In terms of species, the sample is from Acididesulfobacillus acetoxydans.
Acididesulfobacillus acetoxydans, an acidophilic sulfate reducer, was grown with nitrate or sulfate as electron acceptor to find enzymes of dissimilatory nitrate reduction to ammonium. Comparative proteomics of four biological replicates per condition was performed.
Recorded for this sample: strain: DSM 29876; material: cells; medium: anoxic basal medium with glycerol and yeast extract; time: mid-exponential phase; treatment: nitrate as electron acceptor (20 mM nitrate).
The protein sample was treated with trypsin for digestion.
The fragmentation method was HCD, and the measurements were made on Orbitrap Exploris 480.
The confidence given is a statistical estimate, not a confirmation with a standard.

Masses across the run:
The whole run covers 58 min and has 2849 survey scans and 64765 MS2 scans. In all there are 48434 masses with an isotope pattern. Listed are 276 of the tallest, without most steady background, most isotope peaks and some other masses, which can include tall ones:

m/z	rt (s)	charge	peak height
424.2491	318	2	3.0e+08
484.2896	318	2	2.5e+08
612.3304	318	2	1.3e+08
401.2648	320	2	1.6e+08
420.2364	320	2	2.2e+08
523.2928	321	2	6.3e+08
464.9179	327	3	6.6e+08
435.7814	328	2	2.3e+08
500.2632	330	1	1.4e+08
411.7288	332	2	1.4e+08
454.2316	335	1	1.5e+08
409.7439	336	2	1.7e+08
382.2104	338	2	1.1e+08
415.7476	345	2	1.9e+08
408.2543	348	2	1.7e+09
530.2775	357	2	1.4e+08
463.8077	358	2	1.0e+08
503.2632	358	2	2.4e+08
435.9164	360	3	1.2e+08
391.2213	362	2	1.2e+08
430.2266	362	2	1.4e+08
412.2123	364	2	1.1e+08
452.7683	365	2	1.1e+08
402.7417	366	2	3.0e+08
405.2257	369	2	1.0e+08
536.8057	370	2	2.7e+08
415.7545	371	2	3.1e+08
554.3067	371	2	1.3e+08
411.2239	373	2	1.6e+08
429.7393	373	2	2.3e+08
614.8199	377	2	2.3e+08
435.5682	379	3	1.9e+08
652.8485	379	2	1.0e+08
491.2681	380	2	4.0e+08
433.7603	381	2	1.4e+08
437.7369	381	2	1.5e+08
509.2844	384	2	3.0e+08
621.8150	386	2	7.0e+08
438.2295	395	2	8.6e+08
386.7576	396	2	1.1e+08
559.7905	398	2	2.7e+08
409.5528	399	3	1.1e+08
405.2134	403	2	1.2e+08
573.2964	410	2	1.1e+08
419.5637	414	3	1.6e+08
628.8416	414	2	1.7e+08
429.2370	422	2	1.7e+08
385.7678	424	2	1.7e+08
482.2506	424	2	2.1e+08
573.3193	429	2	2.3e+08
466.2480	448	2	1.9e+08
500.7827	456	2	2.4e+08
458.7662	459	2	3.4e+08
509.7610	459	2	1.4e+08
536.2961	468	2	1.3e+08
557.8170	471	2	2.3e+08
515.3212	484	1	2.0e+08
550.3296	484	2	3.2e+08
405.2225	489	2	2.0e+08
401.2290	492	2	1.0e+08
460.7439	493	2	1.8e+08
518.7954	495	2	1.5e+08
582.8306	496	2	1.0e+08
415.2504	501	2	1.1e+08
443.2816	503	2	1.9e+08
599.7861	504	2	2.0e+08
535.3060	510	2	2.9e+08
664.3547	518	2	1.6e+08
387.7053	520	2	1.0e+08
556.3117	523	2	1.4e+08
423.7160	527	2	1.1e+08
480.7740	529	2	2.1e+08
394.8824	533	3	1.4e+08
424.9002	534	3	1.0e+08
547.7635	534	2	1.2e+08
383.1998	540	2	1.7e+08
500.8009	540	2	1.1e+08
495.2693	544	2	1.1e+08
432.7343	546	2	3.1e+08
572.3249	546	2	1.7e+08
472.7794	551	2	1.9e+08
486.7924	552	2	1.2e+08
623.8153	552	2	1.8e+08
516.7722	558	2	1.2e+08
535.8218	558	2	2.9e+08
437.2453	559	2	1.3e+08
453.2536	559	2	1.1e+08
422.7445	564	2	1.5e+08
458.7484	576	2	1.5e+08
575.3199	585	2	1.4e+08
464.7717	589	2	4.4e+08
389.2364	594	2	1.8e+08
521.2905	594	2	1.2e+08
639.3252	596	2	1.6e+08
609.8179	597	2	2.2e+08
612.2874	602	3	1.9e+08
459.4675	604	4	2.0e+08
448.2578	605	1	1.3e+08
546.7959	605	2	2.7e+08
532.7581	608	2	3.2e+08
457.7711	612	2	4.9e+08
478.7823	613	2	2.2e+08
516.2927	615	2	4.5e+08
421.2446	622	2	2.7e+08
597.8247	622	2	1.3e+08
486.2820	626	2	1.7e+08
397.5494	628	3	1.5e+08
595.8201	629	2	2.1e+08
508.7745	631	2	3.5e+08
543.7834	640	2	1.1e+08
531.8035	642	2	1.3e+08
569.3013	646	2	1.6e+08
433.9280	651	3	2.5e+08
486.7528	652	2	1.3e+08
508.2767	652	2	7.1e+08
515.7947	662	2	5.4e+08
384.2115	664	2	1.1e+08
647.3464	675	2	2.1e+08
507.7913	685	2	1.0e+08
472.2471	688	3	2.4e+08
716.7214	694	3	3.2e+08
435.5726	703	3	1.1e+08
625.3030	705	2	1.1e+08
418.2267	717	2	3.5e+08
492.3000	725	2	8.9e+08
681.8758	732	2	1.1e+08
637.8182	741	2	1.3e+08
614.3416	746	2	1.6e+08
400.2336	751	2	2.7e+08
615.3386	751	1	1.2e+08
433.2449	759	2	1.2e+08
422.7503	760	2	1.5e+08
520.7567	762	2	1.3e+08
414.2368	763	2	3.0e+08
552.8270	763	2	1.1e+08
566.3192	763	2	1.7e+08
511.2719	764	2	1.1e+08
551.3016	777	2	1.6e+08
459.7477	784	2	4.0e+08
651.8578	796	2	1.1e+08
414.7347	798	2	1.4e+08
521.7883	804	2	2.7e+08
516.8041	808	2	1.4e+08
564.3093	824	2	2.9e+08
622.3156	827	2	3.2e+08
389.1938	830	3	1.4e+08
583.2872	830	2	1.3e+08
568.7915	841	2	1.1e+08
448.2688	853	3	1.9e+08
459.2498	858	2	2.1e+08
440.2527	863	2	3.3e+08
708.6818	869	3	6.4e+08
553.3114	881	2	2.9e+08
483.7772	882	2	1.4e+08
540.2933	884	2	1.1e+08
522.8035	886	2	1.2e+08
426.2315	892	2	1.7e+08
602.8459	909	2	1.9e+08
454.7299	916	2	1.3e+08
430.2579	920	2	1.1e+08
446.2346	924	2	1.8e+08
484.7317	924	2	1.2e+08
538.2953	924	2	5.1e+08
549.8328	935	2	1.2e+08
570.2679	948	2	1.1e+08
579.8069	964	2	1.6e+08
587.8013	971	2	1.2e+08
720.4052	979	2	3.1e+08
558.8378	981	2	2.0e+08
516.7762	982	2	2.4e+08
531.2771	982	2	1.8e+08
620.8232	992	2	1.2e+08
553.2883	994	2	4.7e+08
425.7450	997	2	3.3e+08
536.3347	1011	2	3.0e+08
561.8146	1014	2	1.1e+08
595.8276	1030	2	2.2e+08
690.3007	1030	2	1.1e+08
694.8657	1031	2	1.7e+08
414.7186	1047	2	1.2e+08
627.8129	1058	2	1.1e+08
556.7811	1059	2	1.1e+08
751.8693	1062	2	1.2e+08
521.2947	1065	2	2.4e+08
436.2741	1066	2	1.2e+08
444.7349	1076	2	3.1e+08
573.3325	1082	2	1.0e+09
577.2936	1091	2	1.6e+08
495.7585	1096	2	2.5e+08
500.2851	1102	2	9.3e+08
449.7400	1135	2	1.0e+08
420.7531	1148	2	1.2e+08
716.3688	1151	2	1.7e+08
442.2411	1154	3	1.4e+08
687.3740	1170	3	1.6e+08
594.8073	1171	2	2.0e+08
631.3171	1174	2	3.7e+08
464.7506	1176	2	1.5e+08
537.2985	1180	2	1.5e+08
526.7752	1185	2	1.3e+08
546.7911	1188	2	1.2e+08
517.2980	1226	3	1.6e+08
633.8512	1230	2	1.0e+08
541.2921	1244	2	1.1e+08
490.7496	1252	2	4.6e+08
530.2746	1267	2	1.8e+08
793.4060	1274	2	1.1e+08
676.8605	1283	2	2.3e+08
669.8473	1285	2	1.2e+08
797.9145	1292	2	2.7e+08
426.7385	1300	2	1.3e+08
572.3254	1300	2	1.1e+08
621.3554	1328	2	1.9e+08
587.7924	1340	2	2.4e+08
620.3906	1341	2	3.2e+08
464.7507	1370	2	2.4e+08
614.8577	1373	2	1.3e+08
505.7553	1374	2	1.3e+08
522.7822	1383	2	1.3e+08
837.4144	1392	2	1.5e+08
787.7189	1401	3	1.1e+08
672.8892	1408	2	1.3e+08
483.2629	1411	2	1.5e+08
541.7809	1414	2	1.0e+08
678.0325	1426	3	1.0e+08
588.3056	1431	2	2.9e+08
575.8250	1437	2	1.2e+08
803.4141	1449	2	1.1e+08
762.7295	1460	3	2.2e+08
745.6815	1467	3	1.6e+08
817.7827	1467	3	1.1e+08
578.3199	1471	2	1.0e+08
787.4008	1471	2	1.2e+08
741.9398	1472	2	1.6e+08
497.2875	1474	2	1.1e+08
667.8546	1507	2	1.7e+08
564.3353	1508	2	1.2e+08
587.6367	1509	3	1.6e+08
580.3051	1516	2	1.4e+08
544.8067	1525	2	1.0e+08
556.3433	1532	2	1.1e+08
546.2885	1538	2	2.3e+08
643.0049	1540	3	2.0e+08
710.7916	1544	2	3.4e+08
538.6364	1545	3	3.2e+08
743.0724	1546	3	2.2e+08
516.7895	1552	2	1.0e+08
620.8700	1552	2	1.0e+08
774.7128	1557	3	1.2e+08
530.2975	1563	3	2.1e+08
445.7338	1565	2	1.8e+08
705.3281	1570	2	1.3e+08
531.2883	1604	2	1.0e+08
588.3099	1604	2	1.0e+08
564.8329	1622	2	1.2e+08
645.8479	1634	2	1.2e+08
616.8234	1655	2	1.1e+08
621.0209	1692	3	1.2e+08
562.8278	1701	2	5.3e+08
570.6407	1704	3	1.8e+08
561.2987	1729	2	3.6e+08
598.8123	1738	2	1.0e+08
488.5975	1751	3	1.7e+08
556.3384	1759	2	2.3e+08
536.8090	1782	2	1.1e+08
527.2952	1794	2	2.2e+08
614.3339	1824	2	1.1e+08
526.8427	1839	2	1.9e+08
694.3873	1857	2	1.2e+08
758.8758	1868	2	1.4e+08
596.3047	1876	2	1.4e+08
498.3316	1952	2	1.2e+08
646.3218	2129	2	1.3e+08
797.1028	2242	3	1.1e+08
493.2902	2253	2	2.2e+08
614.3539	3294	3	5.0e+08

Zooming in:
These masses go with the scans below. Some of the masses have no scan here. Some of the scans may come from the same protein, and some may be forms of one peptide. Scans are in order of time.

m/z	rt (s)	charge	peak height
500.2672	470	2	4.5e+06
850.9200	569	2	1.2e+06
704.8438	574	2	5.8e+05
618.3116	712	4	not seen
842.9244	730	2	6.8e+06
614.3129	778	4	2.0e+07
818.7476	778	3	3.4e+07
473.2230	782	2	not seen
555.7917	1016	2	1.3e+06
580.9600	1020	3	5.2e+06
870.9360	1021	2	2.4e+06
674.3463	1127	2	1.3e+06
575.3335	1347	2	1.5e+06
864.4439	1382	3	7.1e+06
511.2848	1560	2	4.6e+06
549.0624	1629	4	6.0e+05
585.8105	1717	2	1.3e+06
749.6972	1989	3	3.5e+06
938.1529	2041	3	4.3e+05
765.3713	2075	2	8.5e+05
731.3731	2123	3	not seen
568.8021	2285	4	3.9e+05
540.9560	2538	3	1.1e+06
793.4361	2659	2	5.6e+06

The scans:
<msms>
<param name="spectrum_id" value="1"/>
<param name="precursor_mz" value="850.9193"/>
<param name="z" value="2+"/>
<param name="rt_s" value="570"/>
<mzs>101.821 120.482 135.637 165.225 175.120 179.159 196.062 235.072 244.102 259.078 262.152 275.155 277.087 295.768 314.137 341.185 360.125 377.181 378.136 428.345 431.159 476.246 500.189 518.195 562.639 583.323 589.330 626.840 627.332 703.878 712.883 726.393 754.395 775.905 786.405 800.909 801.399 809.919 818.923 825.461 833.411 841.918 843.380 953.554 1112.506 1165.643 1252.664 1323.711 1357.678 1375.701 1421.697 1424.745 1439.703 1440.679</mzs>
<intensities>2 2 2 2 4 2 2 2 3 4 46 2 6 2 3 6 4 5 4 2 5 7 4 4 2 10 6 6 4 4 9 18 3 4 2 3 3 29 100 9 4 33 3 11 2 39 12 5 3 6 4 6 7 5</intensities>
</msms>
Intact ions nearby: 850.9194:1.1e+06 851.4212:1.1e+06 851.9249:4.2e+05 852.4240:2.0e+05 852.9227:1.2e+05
Annotated peaks:
175.12  y1
262.15  y2
377.18  y3
476.25  y4
589.33  y5
726.39  y6
825.46  y7
953.55  y8
1165.64  y10
583.32  y10^2
1252.66  y11
626.84  y11^2
1323.71  y12
1424.75  y13
712.88  y13^2
786.41  y14^2
277.09  b2
378.14  b3
1112.51  b10
1439.70  b13
703.88  y13-H2O^2
259.08  b2-H2O
314.14  b3-CH4SO
360.13  b3-H2O
431.16  b4-H2O
518.20  b5-H2O
1375.70  b13-CH4SO
1421.70  b13-H2O
818.92  p-CH4SO^2
841.92  p-H2O^2
341.19  int PDK
Putative IDs:
1. EM(ox)TASPDKVHIVDSR [99%]
From: DegV domain-containing protein CPE0026 (DEACI_2597, A0A8S0XC30)

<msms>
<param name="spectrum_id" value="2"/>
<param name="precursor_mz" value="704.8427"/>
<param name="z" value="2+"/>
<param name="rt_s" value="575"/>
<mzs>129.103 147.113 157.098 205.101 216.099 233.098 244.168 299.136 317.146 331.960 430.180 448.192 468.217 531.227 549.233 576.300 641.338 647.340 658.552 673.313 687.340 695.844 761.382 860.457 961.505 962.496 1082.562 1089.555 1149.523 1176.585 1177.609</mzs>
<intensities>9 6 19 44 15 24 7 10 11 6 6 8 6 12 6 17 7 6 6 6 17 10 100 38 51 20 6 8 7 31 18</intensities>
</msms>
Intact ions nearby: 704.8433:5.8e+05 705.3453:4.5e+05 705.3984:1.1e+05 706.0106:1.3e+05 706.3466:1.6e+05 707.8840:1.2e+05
Annotated peaks:
147.11  y1
576.30  y6
647.34  y7
761.38  y9
860.46  y10
961.51  y11
1089.56  y12
1176.59  y13
233.10  b2
448.19  b4
549.23  b5
129.10  y1-H2O
687.34  y8-NH3
430.18  b4-H2O
531.23  b5-H2O
205.10  a2
695.84  p-H2O^2
157.10  int VG
216.10  int SQ
299.14  int SQT-H2O
317.15  int SQT
Putative IDs:
1. TMSQTVGGAGGSVEK [99%]
From: Nitrate reductase delta subunit (DEACI_1725, A0A8S0W9G8)

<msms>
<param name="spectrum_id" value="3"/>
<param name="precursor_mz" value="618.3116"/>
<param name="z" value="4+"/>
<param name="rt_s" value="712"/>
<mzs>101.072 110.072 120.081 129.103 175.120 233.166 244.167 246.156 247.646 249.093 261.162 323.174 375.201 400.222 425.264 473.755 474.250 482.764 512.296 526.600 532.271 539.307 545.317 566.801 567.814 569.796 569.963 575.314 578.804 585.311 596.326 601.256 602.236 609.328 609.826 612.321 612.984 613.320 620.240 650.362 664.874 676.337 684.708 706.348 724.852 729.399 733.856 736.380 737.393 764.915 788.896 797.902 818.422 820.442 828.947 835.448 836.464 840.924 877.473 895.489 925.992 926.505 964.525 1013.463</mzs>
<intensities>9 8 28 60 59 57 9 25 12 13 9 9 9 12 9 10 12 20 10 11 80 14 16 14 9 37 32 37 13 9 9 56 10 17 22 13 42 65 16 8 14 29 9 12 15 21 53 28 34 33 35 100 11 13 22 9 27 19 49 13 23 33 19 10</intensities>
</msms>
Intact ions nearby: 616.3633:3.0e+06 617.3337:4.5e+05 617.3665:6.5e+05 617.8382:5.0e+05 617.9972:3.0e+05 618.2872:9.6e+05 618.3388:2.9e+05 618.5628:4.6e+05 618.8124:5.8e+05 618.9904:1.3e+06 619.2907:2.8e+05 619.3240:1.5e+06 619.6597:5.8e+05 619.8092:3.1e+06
Annotated peaks:
175.12  y1
545.32  y5
664.87  y12^2
729.40  y13^2
764.92  y14^2
828.95  y15^2
877.47  y16^2
585.31  y16^3
925.99  y17^2
249.09  b2
620.24  b6
820.44  y15-NH3^2
602.24  b6-H2O
101.07  imm. Q
Putative IDs:
1. M(ox)TDAGQPPQAEATRQDVLGANKR [90%]
From: Glycoside hydrolase superfamily (DEACI_0510, A0A8S0XAI4)

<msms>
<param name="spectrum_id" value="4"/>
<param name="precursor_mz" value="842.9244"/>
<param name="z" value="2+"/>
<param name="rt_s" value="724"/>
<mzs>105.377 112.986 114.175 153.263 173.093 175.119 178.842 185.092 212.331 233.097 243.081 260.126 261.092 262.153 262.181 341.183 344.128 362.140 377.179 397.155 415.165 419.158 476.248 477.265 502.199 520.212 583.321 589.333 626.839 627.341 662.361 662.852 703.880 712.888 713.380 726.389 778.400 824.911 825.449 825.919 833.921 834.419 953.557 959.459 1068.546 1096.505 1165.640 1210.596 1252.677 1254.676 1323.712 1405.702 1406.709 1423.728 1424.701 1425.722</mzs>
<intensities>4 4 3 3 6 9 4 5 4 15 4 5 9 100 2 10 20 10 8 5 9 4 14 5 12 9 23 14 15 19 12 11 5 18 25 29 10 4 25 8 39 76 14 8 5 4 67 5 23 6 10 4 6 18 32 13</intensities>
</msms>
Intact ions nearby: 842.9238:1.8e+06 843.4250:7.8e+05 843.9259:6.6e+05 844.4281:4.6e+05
Relative to scan 1, the neutral mass is about 15.99 Da lighter. The peaks in common include that scan's y7, y8, y10, y10^2, y11, y11^2, y12 and y13^2. Shifted by that mass, divided by the ion's charge: that scan's b2 to 261.09, b3 to 362.14, b10 to 1096.51, y14^2 to 778.40.
Annotated peaks:
175.12  y1
262.15  y2
377.18  y3
476.25  y4
589.33  y5
726.39  y6
825.45  y7
953.56  y8
1165.64  y10
583.32  y10^2
1252.68  y11
626.84  y11^2
1323.71  y12
662.36  y12^2
712.89  y13^2
778.40  y14^2
261.09  b2
362.14  b3
520.21  b5
959.46  b9
1096.51  b10
703.88  y13-H2O^2
243.08  b2-H2O
344.13  b3-H2O
415.17  b4-H2O
502.20  b5-H2O
1405.70  b13-H2O
233.10  a2
833.92  p-H2O^2
834.42  p-NH3^2
173.09  int TA
185.09  int SP
260.13  int TAS
341.18  int PDK
627.34  y11^2 13C
1406.71  b13-H2O 13C
Putative IDs:
1. EMTASPDKVHIVDSR [99%]
From: DegV domain-containing protein CPE0026 (DEACI_2597, A0A8S0XC30)

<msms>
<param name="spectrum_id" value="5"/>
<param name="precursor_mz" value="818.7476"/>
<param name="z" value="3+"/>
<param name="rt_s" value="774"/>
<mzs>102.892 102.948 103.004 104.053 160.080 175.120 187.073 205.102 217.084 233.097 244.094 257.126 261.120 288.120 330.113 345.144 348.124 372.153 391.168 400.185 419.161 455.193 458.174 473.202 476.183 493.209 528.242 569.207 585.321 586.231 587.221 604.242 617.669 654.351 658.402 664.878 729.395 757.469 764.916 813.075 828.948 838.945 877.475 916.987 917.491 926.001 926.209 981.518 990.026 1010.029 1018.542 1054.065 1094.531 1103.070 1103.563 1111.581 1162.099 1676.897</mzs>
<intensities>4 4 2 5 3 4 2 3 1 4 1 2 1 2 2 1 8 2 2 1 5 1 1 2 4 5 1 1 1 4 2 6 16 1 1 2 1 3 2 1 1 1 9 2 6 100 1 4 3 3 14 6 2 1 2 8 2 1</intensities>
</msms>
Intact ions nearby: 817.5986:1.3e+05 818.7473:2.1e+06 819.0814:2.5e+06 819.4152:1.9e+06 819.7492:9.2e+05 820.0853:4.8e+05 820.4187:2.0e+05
Against scan 3, the neutral mass is about 16.00 Da lighter. The peaks in common include that scan's y1, y12^2, y13^2, y14^2, y15^2, y16^2 and y17^2. Moved by the same mass: scan 3's b2 to 233.10, b6 to 604.24.
Annotated peaks:
175.12  y1
658.40  y6
757.47  y7
664.88  y12^2
729.40  y13^2
764.92  y14^2
828.95  y15^2
877.48  y16^2
926.00  y17^2
990.03  y18^2
1018.54  y19^2
1054.07  y20^2
1111.58  y21^2
1162.10  y22^2
233.10  b2
348.12  b3
419.16  b4
476.18  b5
604.24  b6
916.99  y17-H2O^2
917.49  y17-NH3^2
981.52  y18-NH3^2
1010.03  y19-NH3^2
330.11  b3-H2O
458.17  b5-H2O
586.23  b6-H2O
587.22  b6-NH3
205.10  a2
391.17  a4
813.08  p-NH3^3
187.07  int DA
217.08  int TD
244.09  int QD
257.13  int AGQ
288.12  int TDA
345.14  int TDAG
372.15  int DAGQ
400.19  int QAEA
104.05  imm. M
Putative IDs:
1. MTDAGQPPQAEATRQDVLGANKR [99%]
From: Glycoside hydrolase superfamily (DEACI_0510, A0A8S0XAI4)

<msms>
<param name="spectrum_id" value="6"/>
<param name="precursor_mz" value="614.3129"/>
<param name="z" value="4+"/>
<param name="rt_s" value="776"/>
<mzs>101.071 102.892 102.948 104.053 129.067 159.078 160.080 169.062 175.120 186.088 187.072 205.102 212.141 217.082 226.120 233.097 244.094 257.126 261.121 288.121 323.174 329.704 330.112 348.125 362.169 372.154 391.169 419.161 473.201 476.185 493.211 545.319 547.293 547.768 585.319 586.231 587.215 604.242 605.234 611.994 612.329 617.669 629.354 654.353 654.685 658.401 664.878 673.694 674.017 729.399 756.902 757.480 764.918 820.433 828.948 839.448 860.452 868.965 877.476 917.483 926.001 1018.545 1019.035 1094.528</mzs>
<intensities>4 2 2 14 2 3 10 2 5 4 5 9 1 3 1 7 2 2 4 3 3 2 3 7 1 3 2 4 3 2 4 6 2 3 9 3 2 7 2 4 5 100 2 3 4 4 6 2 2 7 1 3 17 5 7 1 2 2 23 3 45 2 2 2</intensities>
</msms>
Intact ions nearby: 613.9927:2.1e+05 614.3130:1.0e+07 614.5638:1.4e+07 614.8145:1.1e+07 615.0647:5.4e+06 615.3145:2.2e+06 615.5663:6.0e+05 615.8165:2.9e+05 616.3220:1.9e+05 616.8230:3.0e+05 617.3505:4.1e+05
The same neutral mass as scan 5, in a different charge state and at about the same time. Shared peaks include that scan's y7, y12^2, y13^2, y14^2, y15^2, y16^2, y17^2 and y19^2.
Annotated peaks:
175.12  y1
545.32  y5
658.40  y6
329.70  y6^2
757.48  y7
629.35  y11^2
664.88  y12^2
729.40  y13^2
764.92  y14^2
828.95  y15^2
877.48  y16^2
585.32  y16^3
926.00  y17^2
617.67  y17^3
1018.55  y19^2
233.10  b2
348.13  b3
419.16  b4
476.19  b5
604.24  b6
820.43  y15-NH3^2
868.97  y16-NH3^2
917.48  y17-NH3^2
330.11  b3-H2O
586.23  b6-H2O
587.22  b6-NH3
205.10  a2
391.17  a4
129.07  int AG
159.08  int DA-CO
186.09  int GQ
187.07  int DA
217.08  int TD
226.12  int QP
244.09  int QD
257.13  int AGQ
288.12  int TDA
323.17  int QPP
372.15  int DAGQ
101.07  imm. Q
104.05  imm. M
Putative IDs:
1. MTDAGQPPQAEATRQDVLGANKR [99%]
From: Glycoside hydrolase superfamily (DEACI_0510, A0A8S0XAI4)

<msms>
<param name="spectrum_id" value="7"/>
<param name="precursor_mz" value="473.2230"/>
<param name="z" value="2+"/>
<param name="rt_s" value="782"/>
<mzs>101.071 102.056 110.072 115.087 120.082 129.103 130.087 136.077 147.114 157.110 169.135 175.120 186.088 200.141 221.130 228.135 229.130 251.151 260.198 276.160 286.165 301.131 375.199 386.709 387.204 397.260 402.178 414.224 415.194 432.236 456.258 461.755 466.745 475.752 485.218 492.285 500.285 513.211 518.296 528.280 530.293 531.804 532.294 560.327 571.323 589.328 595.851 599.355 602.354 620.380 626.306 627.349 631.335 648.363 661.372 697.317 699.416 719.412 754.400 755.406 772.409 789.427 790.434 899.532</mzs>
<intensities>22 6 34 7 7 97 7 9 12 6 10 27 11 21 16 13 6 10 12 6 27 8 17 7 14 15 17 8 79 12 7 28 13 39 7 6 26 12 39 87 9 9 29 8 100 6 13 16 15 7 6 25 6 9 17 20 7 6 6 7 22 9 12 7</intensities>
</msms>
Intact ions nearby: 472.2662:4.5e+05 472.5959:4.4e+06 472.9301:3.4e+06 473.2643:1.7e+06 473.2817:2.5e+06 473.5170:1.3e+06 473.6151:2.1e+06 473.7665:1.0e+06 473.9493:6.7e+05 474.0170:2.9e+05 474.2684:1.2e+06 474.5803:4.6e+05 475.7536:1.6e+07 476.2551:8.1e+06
Annotated peaks: none
Putative IDs: unknown

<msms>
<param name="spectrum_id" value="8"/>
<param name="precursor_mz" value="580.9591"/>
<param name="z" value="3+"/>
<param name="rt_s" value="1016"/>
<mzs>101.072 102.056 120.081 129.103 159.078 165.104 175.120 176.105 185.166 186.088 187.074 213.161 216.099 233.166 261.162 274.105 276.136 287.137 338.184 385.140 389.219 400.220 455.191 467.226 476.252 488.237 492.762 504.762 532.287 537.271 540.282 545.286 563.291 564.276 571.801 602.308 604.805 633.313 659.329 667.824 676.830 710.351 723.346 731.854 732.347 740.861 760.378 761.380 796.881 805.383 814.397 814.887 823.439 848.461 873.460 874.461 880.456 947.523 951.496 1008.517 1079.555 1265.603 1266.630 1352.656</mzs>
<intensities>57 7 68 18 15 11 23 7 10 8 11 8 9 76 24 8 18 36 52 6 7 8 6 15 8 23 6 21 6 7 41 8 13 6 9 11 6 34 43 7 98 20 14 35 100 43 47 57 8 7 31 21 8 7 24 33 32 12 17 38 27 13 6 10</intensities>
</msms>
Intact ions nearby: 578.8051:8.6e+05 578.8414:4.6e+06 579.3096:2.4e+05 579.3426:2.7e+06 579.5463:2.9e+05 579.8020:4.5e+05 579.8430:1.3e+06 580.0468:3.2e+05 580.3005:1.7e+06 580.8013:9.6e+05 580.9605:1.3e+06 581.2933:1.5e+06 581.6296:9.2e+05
Annotated peaks:
175.12  y1
338.18  y2
467.23  y3
710.35  y5
823.44  y6
880.46  y7
951.50  y8
1008.52  y9
504.76  y9^2
1079.56  y10
540.28  y10^2
604.81  y11^2
633.31  y12^2
1352.66  y13
676.83  y13^2
740.86  y14^2
814.40  y15^2
261.16  b2
389.22  b3
476.25  b4
667.82  y13-H2O^2
731.85  y14-H2O^2
732.35  y14-NH3^2
805.38  y15-H2O^2
571.80  b12-NH3^2
233.17  a2
159.08  int GE-CO
186.09  int GAG
187.07  int GE
216.10  int QS
274.11  int SGE
276.14  int FQ
101.07  imm. Q
102.06  imm. E
120.08  imm. F
Putative IDs:
1. IFQSGEAGAGLKDEYR [99%]
From: Acetyltransferase, ribosomal protein N-acetylase (DEACI_1310, A0A8S0XC02)

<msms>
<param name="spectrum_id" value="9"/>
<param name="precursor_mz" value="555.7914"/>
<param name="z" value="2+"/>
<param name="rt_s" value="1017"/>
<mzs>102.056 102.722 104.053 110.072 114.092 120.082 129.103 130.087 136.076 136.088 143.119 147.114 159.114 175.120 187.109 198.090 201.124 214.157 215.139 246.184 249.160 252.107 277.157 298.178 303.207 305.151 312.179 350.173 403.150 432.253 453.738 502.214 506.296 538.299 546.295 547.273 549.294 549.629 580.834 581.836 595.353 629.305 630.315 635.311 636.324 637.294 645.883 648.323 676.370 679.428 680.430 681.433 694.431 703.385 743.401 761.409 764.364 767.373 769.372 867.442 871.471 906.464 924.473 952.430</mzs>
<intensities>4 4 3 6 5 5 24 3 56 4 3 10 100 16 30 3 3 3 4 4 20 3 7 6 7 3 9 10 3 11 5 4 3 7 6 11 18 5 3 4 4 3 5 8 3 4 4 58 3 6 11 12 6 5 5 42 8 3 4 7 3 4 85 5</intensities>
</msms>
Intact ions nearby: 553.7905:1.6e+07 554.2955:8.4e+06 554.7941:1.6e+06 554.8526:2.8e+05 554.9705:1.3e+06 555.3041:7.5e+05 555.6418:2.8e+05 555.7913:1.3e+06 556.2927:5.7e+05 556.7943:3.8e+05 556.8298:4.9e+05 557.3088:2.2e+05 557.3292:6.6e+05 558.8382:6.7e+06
Annotated peaks:
147.11  y1
246.18  y2
303.21  y3
432.25  y4
547.27  y5
648.32  y6
761.41  y7
924.47  y8
187.11  b2
350.17  b3
129.10  y1-H2O
130.09  y1-NH3
630.32  y6-H2O
743.40  y7-H2O
906.46  y8-H2O
453.74  y8-H2O^2
546.30  b5-H2O
159.11  a2
215.14  int LT
249.16  int YL-CO
277.16  int YL
403.15  int TDEG
102.06  imm. E
136.08  imm. Y
Putative IDs:
1. SVYLTDEGVK [99%]
From: Winged helix-turn-helix DNA-binding domain protein (DEACI_0401, A0A8S0W1V4)

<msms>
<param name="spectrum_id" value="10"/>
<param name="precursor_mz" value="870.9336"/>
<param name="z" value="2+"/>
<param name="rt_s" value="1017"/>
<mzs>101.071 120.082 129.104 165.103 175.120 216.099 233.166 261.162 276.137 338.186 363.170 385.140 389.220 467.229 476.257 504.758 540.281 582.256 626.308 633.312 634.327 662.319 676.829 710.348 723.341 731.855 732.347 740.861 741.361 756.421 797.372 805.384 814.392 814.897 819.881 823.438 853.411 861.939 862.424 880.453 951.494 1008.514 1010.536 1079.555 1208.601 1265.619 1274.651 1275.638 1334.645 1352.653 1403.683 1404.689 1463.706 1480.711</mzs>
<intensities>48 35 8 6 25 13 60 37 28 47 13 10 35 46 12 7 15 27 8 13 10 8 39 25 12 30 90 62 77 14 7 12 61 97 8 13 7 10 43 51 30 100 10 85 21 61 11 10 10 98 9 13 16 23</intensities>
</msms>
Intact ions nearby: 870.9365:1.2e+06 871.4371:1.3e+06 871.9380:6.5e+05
The same neutral mass as scan 8, at another charge and at about the same time. Recurring here: that scan's y9^2, y10, y10^2, y12^2, y13, y13^2, y14^2 and y15^2.
Annotated peaks:
175.12  y1
338.19  y2
467.23  y3
582.26  y4
710.35  y5
823.44  y6
880.45  y7
951.49  y8
1008.51  y9
504.76  y9^2
1079.56  y10
540.28  y10^2
1208.60  y11
1265.62  y12
633.31  y12^2
1352.65  y13
676.83  y13^2
1480.71  y14
740.86  y14^2
814.39  y15^2
261.16  b2
389.22  b3
476.26  b4
662.32  b6
1274.65  b13
1403.68  b14
1334.65  y13-H2O
1463.71  y14-NH3
731.86  y14-H2O^2
732.35  y14-NH3^2
805.38  y15-H2O^2
233.17  a2
634.33  a6
861.94  p-H2O^2
862.42  p-NH3^2
216.10  int QS
276.14  int FQ
363.17  int FQS
101.07  imm. Q
120.08  imm. F
741.36  y14^2 13C
814.90  y15^2 13C
1404.69  b14 13C
Putative IDs:
1. IFQSGEAGAGLKDEYR [99%]
From: Acetyltransferase, ribosomal protein N-acetylase (DEACI_1310, A0A8S0XC02)

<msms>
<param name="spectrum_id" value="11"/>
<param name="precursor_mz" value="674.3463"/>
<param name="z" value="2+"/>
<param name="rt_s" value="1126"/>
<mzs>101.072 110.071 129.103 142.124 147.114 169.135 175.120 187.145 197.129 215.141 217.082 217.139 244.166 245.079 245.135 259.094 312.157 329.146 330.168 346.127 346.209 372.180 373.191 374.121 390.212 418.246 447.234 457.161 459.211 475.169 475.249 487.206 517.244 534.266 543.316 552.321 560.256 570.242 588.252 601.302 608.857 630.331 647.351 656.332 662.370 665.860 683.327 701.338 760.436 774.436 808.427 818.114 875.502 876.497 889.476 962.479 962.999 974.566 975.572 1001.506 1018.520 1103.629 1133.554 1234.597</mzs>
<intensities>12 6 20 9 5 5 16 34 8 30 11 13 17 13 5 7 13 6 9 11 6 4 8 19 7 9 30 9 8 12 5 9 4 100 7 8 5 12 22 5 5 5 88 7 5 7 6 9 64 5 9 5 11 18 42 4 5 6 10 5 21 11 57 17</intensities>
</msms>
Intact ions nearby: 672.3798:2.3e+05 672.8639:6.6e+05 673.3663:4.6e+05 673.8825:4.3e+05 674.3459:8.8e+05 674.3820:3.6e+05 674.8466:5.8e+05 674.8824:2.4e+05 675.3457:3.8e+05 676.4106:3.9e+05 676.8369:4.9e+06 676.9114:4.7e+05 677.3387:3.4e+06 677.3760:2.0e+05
Annotated peaks:
175.12  y1
390.21  y3
447.23  y4
534.27  y5
647.35  y6
760.44  y7
889.48  y8
1018.52  y9
1133.55  y10
1234.60  y11
215.14  b2
330.17  b3
459.21  b4
588.25  b5
701.34  b6
517.24  y5-NH3
197.13  b2-H2O
312.16  b3-H2O
570.24  b5-H2O
683.33  b6-H2O
187.15  a2
560.26  a5
217.08  int TD
245.08  int DE
259.09  int EE
346.13  int TDE
372.18  int EEL
374.12  int DEE
475.17  int TDEE
487.21  int DEEL
101.07  imm. Q
Putative IDs:
1. LTDEELISGSQR [99%]
From: Winged helix-turn-helix DNA-binding domain protein (DEACI_0401, A0A8S0W1V4)

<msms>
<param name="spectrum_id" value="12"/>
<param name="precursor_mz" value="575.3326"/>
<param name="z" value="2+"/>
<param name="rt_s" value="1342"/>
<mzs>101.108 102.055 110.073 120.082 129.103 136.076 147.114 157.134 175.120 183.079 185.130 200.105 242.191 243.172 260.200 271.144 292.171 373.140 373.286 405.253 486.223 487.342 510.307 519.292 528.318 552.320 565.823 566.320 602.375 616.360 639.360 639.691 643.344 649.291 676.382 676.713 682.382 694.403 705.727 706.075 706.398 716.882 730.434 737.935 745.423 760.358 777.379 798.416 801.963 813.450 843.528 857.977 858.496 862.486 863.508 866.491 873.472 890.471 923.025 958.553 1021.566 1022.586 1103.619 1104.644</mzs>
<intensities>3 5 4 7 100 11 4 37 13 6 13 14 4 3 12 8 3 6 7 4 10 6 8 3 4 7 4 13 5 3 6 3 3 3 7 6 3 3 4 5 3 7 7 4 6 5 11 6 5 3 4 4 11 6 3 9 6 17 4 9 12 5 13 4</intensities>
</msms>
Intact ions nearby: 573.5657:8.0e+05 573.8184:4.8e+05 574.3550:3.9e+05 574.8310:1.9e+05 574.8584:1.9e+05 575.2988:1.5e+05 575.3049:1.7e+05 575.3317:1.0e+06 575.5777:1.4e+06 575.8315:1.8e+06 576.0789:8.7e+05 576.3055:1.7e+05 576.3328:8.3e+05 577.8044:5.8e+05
Annotated peaks:
260.20  y2
373.29  y3
745.42  y6
858.50  y7
1021.57  y8
292.17  b2
405.25  b3
519.29  b4
777.38  b6
890.47  b7
243.17  y2-NH3
760.36  b6-NH3
101.11  a1
566.32  p-H2O^2
373.14  int NEE
486.22  int LNEE
102.06  imm. E
136.08  imm. Y
Putative IDs:
1. KYLNEEIKL [99%]
From: Winged helix-turn-helix DNA-binding domain protein (DEACI_0401, A0A8S0W1V4)

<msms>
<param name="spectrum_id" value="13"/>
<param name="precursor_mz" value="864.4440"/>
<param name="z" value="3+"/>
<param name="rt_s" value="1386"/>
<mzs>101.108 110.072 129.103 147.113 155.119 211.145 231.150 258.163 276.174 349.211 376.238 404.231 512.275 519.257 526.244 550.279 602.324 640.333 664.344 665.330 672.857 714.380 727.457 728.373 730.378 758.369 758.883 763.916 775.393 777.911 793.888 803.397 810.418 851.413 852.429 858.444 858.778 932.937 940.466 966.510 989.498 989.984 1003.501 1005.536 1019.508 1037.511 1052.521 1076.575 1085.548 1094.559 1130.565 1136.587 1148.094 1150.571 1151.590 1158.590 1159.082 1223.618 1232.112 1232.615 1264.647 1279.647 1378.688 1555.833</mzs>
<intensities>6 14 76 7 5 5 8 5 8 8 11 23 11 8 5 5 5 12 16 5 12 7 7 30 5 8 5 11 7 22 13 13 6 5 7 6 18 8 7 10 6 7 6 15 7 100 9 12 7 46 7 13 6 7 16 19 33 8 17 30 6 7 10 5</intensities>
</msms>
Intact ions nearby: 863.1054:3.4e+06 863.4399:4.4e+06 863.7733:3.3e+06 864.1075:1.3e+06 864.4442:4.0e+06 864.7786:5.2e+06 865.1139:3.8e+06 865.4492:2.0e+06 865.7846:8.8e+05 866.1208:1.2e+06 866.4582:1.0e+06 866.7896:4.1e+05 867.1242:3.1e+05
Annotated peaks:
147.11  y1
349.21  y3
512.28  y4
640.33  y5
803.40  y6
940.47  y7
1037.51  y8
519.26  y8^2
1136.59  y9
1264.65  y10
1378.69  y11
758.37  y12^2
793.89  y13^2
851.41  y14^2
932.94  y15^2
989.50  y16^2
1094.56  y18^2
1158.59  y20^2
1232.11  y21^2
276.17  b2
404.23  b4
727.46  b7
1005.54  b9
1076.58  b10
664.34  b12^2
728.37  b13^2
777.91  b14^2
129.10  y1-H2O
1019.51  y8-H2O
1085.55  y18-H2O^2
1223.62  y21-NH3^2
258.16  b2-H2O
101.11  a1
376.24  a4
858.44  p-H2O^3
858.78  p-NH3^3
211.15  int PL
526.24  int PHYQ
602.32  int PLLYD
110.07  imm. H
1159.08  y20^2 13C
1232.62  y21^2 13C
Putative IDs:
1. KFGAPLLYDAHNQVPHYQYTTK [99%]
From: Glycoside hydrolase superfamily (DEACI_0510, A0A8S0XAI4)

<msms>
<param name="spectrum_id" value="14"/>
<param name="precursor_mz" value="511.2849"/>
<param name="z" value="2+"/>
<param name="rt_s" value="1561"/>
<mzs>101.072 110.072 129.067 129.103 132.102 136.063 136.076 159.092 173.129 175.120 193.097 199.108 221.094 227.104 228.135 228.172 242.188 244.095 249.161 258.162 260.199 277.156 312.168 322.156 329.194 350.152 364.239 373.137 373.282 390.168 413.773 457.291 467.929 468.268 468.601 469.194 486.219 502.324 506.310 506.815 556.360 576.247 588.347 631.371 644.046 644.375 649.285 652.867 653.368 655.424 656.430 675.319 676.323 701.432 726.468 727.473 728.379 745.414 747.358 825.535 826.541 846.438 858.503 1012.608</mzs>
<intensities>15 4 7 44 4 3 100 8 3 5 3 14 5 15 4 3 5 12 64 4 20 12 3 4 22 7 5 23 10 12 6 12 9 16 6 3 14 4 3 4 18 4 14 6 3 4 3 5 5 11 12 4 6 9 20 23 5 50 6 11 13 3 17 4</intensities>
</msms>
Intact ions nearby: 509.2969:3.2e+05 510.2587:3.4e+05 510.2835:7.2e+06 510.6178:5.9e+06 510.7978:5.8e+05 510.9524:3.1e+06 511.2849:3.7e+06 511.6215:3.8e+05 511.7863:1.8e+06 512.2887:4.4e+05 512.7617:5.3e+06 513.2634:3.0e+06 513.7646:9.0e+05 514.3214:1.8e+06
Against scan 12, this peptide measures about 128.10 Da lighter. The peaks in common include scan 12's y2, y3, y6 and y7. Moved by the same mass: that scan's b3 to 277.16 (b2 here), b6 to 649.29 (b5 here).
Annotated peaks:
132.10  y1
260.20  y2
373.28  y3
502.32  y4
631.37  y5
745.41  y6
858.50  y7
277.16  b2
649.29  b5
242.19  y2-H2O
728.38  y6-NH3
249.16  a2
373.14  int NEE
486.22  int LNEE
136.08  imm. Y
Putative IDs:
1. YLNEEIKL [99%]
From: Winged helix-turn-helix DNA-binding domain protein (DEACI_0401, A0A8S0W1V4)
Likely also present: GAPEYWVAVVKPGR (3+, m/z 510.28): b2 129.07, y1 175.12, y3 329.19, y4 457.29, y5 556.36, y6 655.42, y7 726.47, y8 825.54

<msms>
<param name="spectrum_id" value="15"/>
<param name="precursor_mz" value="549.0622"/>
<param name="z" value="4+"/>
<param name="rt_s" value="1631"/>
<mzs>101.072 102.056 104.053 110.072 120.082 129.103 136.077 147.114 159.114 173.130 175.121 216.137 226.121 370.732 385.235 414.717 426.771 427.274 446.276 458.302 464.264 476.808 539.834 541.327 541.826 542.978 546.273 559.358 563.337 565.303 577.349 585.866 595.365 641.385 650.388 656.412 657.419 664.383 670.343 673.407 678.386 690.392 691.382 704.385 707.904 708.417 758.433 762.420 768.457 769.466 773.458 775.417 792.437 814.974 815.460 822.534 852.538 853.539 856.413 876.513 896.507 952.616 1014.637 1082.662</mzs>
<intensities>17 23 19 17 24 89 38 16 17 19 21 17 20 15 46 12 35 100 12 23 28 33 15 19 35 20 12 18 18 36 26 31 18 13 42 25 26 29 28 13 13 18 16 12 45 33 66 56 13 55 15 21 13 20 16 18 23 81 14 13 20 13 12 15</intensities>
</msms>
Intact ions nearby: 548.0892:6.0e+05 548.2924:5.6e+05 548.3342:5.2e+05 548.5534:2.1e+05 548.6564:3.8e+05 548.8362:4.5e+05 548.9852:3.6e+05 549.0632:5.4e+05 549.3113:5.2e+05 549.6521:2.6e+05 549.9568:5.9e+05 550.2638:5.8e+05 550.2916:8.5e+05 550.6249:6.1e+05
Annotated peaks:
147.11  y1
773.46  y7
1014.64  y9
585.87  y11^2
650.39  y12^2
707.90  y13^2
758.43  y14^2
814.97  y15^2
896.51  y16^2
216.14  b2
565.30  b5
678.39  b6
129.10  y1-H2O
577.35  y11-NH3^2
641.39  y12-H2O^2
762.42  b7-NH3
101.07  imm. Q
102.06  imm. E
136.08  imm. Y
Putative IDs:
1. SKSVYLTDEGVKLAEQLGKK [99%]
From: Winged helix-turn-helix DNA-binding domain protein (DEACI_0401, A0A8S0W1V4)
Likely also present: VRPMEGWQTVAFAR (3+, m/z 549.96): y1 175.12, y4 464.26, y5 563.34, y6 664.38, b6 670.34

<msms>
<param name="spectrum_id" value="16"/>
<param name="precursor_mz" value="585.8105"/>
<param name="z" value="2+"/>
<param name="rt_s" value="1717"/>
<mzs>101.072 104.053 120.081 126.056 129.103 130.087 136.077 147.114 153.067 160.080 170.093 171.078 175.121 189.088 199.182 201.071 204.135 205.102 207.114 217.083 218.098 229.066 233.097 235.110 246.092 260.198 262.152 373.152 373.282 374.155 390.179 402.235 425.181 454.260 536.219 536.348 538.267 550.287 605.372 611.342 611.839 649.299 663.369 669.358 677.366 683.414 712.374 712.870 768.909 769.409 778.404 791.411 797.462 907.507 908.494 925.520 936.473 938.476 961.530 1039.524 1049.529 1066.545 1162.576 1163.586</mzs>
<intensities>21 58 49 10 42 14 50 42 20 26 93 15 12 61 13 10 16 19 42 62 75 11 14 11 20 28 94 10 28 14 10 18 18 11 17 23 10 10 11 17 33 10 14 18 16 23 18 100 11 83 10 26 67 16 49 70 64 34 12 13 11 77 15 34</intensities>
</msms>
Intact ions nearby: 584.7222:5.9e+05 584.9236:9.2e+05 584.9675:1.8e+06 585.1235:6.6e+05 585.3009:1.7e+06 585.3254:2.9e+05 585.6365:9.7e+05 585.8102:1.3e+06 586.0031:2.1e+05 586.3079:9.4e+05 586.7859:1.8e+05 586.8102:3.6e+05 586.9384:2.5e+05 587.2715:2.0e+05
Annotated peaks:
147.11  y1
260.20  y2
373.28  y3
536.35  y4
683.41  y5
797.46  y6
925.52  y7
246.09  b2
374.16  b3
129.10  y1-H2O
130.09  y1-NH3
908.49  y7-NH3
1039.52  y8-NH3
229.07  b2-NH3
218.10  a2
390.18  int QNF
538.27  int NFYL
101.07  imm. Q
104.05  imm. M
120.08  imm. F
136.08  imm. Y
Putative IDs:
1. NMQNFYLLK [90%]
From: 3-deoxy-8-phosphooctulonate synthase/3-deoxy-7-phosphoheptulonate synthase (DEACI_2591, A0A8S0WZM3)

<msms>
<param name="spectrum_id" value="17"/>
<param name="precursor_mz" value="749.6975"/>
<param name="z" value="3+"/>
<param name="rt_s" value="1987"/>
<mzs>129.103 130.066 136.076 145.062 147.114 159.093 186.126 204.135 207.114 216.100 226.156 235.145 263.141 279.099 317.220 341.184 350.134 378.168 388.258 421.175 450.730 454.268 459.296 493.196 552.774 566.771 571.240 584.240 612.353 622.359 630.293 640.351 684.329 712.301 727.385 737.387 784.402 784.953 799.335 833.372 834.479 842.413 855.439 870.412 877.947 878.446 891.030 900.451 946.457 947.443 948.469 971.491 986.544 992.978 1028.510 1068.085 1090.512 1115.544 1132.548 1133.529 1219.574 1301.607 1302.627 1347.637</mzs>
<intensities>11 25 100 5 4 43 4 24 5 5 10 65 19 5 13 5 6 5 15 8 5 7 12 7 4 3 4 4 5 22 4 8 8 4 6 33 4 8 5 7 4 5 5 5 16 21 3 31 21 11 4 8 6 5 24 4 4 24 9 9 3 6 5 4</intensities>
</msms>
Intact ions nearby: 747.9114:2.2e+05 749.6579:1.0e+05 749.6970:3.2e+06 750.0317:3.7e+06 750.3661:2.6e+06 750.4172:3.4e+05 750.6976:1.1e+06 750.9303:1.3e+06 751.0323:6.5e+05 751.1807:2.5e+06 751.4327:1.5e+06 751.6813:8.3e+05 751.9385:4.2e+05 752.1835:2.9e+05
Annotated peaks:
147.11  y1
204.14  y2
317.22  y3
388.26  y4
459.30  y5
622.36  y6
737.39  y7
900.45  y8
450.73  y8^2
971.49  y9
1028.51  y10
1115.54  y11
877.95  y16^2
992.98  y18^2
263.14  b2
378.17  b3
493.20  b4
833.37  b7
946.46  b8
1132.55  b9
566.77  b9^2
1219.57  b10
1347.64  b12
129.10  y1-H2O
186.13  y2-H2O
630.29  b11-NH3^2
235.15  a2
145.06  int SG
216.10  int SGA
226.16  int PK
279.10  int YD
341.18  int DPK
350.13  int AYD
421.18  int DYAA
454.27  int PKDL
640.35  int PKDLW
727.39  int PKDLWS
136.08  imm. Y
159.09  imm. W
878.45  y16^2 13C
Putative IDs:
1. YVDDPKDLWSGAYDYAAIGK [99%]
From: Glycoside hydrolase superfamily (DEACI_0510, A0A8S0XAI4)

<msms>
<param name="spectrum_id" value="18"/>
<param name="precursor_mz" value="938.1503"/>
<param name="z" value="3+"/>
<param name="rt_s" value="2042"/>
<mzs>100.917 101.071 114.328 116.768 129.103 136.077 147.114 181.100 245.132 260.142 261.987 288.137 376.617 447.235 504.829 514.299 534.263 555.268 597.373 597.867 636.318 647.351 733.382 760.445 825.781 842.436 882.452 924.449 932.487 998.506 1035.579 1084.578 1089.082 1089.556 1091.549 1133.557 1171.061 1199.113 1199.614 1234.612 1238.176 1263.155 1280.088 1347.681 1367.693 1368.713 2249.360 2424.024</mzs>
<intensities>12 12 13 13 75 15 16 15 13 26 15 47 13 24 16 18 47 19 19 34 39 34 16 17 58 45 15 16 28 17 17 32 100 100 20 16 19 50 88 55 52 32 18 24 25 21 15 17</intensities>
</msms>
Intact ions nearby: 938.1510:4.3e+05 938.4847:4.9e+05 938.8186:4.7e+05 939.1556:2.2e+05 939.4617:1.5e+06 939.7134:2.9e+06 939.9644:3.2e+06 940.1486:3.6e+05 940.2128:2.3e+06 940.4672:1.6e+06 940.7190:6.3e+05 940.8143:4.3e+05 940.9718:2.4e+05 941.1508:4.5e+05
Compared with scan 11, this peptide measures about 1464.75 Da heavier. The peaks in common include scan 11's y4, y5, y6, y7, y10 and y11.
Annotated peaks:
447.24  y4
534.26  y5
647.35  y6
760.45  y7
1133.56  y10
1234.61  y11
1347.68  y12
1089.08  y19^2
1199.11  y21^2
1263.16  y22^2
842.44  y22^3
288.14  b2
636.32  b5
733.38  b12^2
260.14  a2
932.49  p-NH3^3
101.07  imm. Q
136.08  imm. Y
1199.61  y21^2 13C
Putative IDs:
1. TWKGYPFETINKLTDEELISGSQR [90%]
From: Winged helix-turn-helix DNA-binding domain protein (DEACI_0401, A0A8S0W1V4)

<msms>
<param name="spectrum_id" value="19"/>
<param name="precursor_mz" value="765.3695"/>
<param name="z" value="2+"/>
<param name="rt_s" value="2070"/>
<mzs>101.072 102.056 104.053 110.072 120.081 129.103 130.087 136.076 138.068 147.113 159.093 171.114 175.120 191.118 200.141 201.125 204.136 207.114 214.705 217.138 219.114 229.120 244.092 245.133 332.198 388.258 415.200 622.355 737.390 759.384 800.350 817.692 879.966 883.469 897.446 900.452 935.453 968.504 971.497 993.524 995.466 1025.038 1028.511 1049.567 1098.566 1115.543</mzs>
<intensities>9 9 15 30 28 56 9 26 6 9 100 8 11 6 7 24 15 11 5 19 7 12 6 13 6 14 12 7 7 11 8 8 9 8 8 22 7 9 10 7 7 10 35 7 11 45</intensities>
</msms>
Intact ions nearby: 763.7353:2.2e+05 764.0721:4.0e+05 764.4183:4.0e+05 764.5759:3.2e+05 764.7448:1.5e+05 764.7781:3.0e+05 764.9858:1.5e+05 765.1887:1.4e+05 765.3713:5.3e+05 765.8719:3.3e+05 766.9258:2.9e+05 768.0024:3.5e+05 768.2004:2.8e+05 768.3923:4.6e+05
Against scan 17, this peptide measures about 717.35 Da lighter. Recurring here: scan 17's y2, y4, y6, y7, y8, y9, y10 and y11. Shifted by that mass: that scan's b9 to 415.20 (b3 here).
Annotated peaks:
147.11  y1
204.14  y2
388.26  y4
622.36  y6
737.39  y7
900.45  y8
971.50  y9
1028.51  y10
1115.54  y11
229.12  b2
415.20  b3
129.10  y1-H2O
130.09  y1-NH3
201.13  a2
171.11  int IG
136.08  imm. Y
159.09  imm. W
Putative IDs:
1. DLWSGAYDYAAIGK [99%]
From: Glycoside hydrolase superfamily (DEACI_0510, A0A8S0XAI4)

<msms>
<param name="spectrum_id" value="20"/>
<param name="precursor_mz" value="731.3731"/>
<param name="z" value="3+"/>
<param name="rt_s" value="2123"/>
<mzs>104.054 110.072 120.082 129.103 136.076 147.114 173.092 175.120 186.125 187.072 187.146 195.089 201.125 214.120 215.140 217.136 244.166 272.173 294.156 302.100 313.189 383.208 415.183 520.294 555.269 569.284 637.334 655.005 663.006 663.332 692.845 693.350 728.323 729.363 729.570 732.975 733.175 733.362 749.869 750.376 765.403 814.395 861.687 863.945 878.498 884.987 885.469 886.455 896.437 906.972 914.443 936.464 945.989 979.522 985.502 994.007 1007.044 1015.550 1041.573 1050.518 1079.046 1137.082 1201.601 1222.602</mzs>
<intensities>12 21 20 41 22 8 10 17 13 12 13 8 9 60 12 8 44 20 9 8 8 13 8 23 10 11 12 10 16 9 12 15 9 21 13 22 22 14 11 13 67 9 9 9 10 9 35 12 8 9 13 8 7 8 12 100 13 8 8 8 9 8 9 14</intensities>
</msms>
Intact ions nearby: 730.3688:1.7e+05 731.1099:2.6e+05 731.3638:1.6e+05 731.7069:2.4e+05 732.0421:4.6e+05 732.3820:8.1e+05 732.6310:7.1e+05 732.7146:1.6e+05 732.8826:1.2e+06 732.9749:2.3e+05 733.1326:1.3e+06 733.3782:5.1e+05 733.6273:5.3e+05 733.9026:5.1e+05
Annotated peaks: none
Putative IDs: no reliable match

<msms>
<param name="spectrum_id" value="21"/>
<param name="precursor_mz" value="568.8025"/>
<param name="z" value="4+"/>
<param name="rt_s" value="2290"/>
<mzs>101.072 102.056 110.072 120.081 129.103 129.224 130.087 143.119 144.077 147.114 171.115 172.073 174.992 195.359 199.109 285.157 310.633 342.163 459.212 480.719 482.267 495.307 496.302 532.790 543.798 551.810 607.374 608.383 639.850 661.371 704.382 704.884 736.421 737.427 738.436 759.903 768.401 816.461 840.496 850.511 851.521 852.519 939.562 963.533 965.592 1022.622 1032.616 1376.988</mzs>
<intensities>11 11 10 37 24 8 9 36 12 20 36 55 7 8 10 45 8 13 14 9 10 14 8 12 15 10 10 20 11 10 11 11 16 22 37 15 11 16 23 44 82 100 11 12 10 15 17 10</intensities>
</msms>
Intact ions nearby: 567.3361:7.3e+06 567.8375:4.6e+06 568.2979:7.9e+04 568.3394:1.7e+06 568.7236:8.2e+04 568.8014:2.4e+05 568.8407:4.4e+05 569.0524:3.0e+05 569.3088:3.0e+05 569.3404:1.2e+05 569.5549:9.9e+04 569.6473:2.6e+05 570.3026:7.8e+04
Annotated peaks:
147.11  y1
840.50  y8
939.56  y9
199.11  b2
129.10  y1-H2O
130.09  y1-NH3
736.42  y7-NH3
171.12  a2
102.06  imm. E
110.07  imm. H
120.08  imm. F
Putative IDs:
1. TPPAERNDFSAFVSALHTALK [60%]
2. none of these [40%]
From: Glycoside hydrolase superfamily (DEACI_0510, A0A8S0XAI4), if the peptide is right

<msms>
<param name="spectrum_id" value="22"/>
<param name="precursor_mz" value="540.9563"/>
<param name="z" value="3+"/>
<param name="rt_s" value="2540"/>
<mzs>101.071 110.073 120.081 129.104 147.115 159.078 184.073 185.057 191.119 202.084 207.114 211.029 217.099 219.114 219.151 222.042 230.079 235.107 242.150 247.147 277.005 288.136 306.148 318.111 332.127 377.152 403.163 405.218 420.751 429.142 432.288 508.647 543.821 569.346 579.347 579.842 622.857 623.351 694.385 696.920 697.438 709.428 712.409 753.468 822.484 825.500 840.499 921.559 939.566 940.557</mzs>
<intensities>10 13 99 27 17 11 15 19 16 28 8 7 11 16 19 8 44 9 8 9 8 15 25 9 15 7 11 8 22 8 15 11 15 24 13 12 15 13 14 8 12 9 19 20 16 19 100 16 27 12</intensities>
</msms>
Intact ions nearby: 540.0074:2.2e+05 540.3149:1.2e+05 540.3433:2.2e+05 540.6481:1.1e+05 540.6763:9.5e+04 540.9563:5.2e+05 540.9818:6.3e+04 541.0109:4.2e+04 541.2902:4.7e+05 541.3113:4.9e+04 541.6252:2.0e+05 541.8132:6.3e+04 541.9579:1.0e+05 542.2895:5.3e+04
Annotated peaks:
147.12  y1
432.29  y4
569.35  y5
753.47  y7
840.50  y8
420.75  y8^2
939.57  y9
543.82  y10^2
579.35  y11^2
622.86  y12^2
230.08  b2
377.15  b3
129.10  y1-H2O
822.48  y8-H2O
921.56  y9-H2O
202.08  a2
159.08  int SA
191.12  int AF-CO
219.11  int AF
219.15  int FV-CO
247.15  int FV
288.14  int FSA-H2O
306.15  int FSA
405.22  int SAFV
110.07  imm. H
120.08  imm. F
Putative IDs:
1. NDFSAFVSALHTALK [99%]
From: Glycoside hydrolase superfamily (DEACI_0510, A0A8S0XAI4)

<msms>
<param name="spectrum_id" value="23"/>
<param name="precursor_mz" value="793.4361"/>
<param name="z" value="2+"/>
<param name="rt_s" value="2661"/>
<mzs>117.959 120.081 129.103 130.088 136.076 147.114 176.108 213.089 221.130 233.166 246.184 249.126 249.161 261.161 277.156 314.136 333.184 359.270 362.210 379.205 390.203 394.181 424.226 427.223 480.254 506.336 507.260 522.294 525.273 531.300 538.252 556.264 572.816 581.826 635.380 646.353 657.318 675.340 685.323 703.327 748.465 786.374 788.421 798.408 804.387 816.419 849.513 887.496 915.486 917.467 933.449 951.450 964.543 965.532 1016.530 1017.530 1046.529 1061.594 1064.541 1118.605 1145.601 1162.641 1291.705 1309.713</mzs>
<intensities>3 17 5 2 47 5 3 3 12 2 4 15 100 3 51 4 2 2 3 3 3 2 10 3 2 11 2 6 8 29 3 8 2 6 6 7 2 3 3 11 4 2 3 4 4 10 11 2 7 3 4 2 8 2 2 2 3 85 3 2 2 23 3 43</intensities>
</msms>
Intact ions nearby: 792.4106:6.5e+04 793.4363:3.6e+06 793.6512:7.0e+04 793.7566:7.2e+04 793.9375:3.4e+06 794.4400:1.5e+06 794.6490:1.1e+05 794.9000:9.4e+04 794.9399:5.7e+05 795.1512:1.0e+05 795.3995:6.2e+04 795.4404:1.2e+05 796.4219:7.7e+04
Annotated peaks:
147.11  y1
246.18  y2
359.27  y3
506.34  y4
635.38  y5
748.47  y6
849.51  y7
964.54  y8
1061.59  y9
531.30  y9^2
1162.64  y10
581.83  y10^2
1309.71  y11
277.16  b2
424.23  b3
525.27  b4
129.10  y1-H2O
130.09  y1-NH3
522.29  y9-H2O^2
572.82  y10-H2O^2
1291.71  y11-H2O
646.35  y11-H2O^2
507.26  b4-H2O
249.16  a2
213.09  int PD
221.13  int FT-CO
233.17  int IF-CO
249.13  int FT
261.16  int IF
314.14  int TPD
362.21  int IFT
390.20  int LEF
427.22  int PDTL
556.26  int PDTLE
120.08  imm. F
136.08  imm. Y
Putative IDs:
1. YIFTPDTLEFLVK [99%]
From: DegV domain-containing protein CPE0026 (DEACI_2597, A0A8S0XC30)

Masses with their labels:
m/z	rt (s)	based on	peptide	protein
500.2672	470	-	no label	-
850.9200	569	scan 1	EM(ox)TASPDKVHIVDSR	DegV domain-containing protein CPE0026 (A0A8S0XC30)
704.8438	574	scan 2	TMSQTVGGAGGSVEK	Nitrate reductase delta subunit (A0A8S0W9G8)
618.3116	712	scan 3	M(ox)TDAGQPPQAEATRQDVLGANKR	Glycoside hydrolase superfamily (A0A8S0XAI4)
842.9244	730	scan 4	EMTASPDKVHIVDSR	DegV domain-containing protein CPE0026 (A0A8S0XC30)
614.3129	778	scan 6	MTDAGQPPQAEATRQDVLGANKR	Glycoside hydrolase superfamily (A0A8S0XAI4)
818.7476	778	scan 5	MTDAGQPPQAEATRQDVLGANKR	Glycoside hydrolase superfamily (A0A8S0XAI4)
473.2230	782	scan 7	no label	-
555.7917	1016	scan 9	SVYLTDEGVK	Winged helix-turn-helix DNA-binding domain protein (A0A8S0W1V4)
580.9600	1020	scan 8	IFQSGEAGAGLKDEYR	Acetyltransferase, ribosomal protein N-acetylase (A0A8S0XC02)
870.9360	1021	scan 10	IFQSGEAGAGLKDEYR	Acetyltransferase, ribosomal protein N-acetylase (A0A8S0XC02)
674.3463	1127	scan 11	LTDEELISGSQR	Winged helix-turn-helix DNA-binding domain protein (A0A8S0W1V4)
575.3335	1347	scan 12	KYLNEEIKL	Winged helix-turn-helix DNA-binding domain protein (A0A8S0W1V4)
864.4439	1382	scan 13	KFGAPLLYDAHNQVPHYQYTTK	Glycoside hydrolase superfamily (A0A8S0XAI4)
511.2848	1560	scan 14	YLNEEIKL	Winged helix-turn-helix DNA-binding domain protein (A0A8S0W1V4)
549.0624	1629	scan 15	SKSVYLTDEGVKLAEQLGKK	Winged helix-turn-helix DNA-binding domain protein (A0A8S0W1V4)
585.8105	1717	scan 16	NMQNFYLLK	3-deoxy-8-phosphooctulonate synthase/3-deoxy-7-phosphoheptulonate synthase (A0A8S0WZM3)
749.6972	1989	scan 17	YVDDPKDLWSGAYDYAAIGK	Glycoside hydrolase superfamily (A0A8S0XAI4)
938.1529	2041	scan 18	TWKGYPFETINKLTDEELISGSQR	Winged helix-turn-helix DNA-binding domain protein (A0A8S0W1V4)
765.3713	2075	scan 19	DLWSGAYDYAAIGK	Glycoside hydrolase superfamily (A0A8S0XAI4)
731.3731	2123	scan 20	no label	-
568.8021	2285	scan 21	TPPAERNDFSAFVSALHTALK (uncertain)	Glycoside hydrolase superfamily (A0A8S0XAI4), if the peptide is right
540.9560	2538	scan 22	NDFSAFVSALHTALK	Glycoside hydrolase superfamily (A0A8S0XAI4)
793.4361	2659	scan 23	YIFTPDTLEFLVK	DegV domain-containing protein CPE0026 (A0A8S0XC30)

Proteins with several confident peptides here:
- Scans 1, 4 and 23: 2 peptides of DegV domain-containing protein CPE0026 (DEACI_2597, A0A8S0XC30). These scans cover residues 104-118 and 157-169 of its 285 residues.
- Scans 3, 5, 6, 13, 17, 19 and 22: 5 peptides of Glycoside hydrolase superfamily (DEACI_0510, A0A8S0XAI4). These scans cover residues 36-58, 181-195, 209-228 and 305-326 of its 382 residues. Scan 21 may belong here too.
- Scans 9, 11, 12, 14, 15 and 18: 6 peptides of Winged helix-turn-helix DNA-binding domain protein (DEACI_0401, A0A8S0W1V4). These scans cover residues 31-82 of its 82 residues.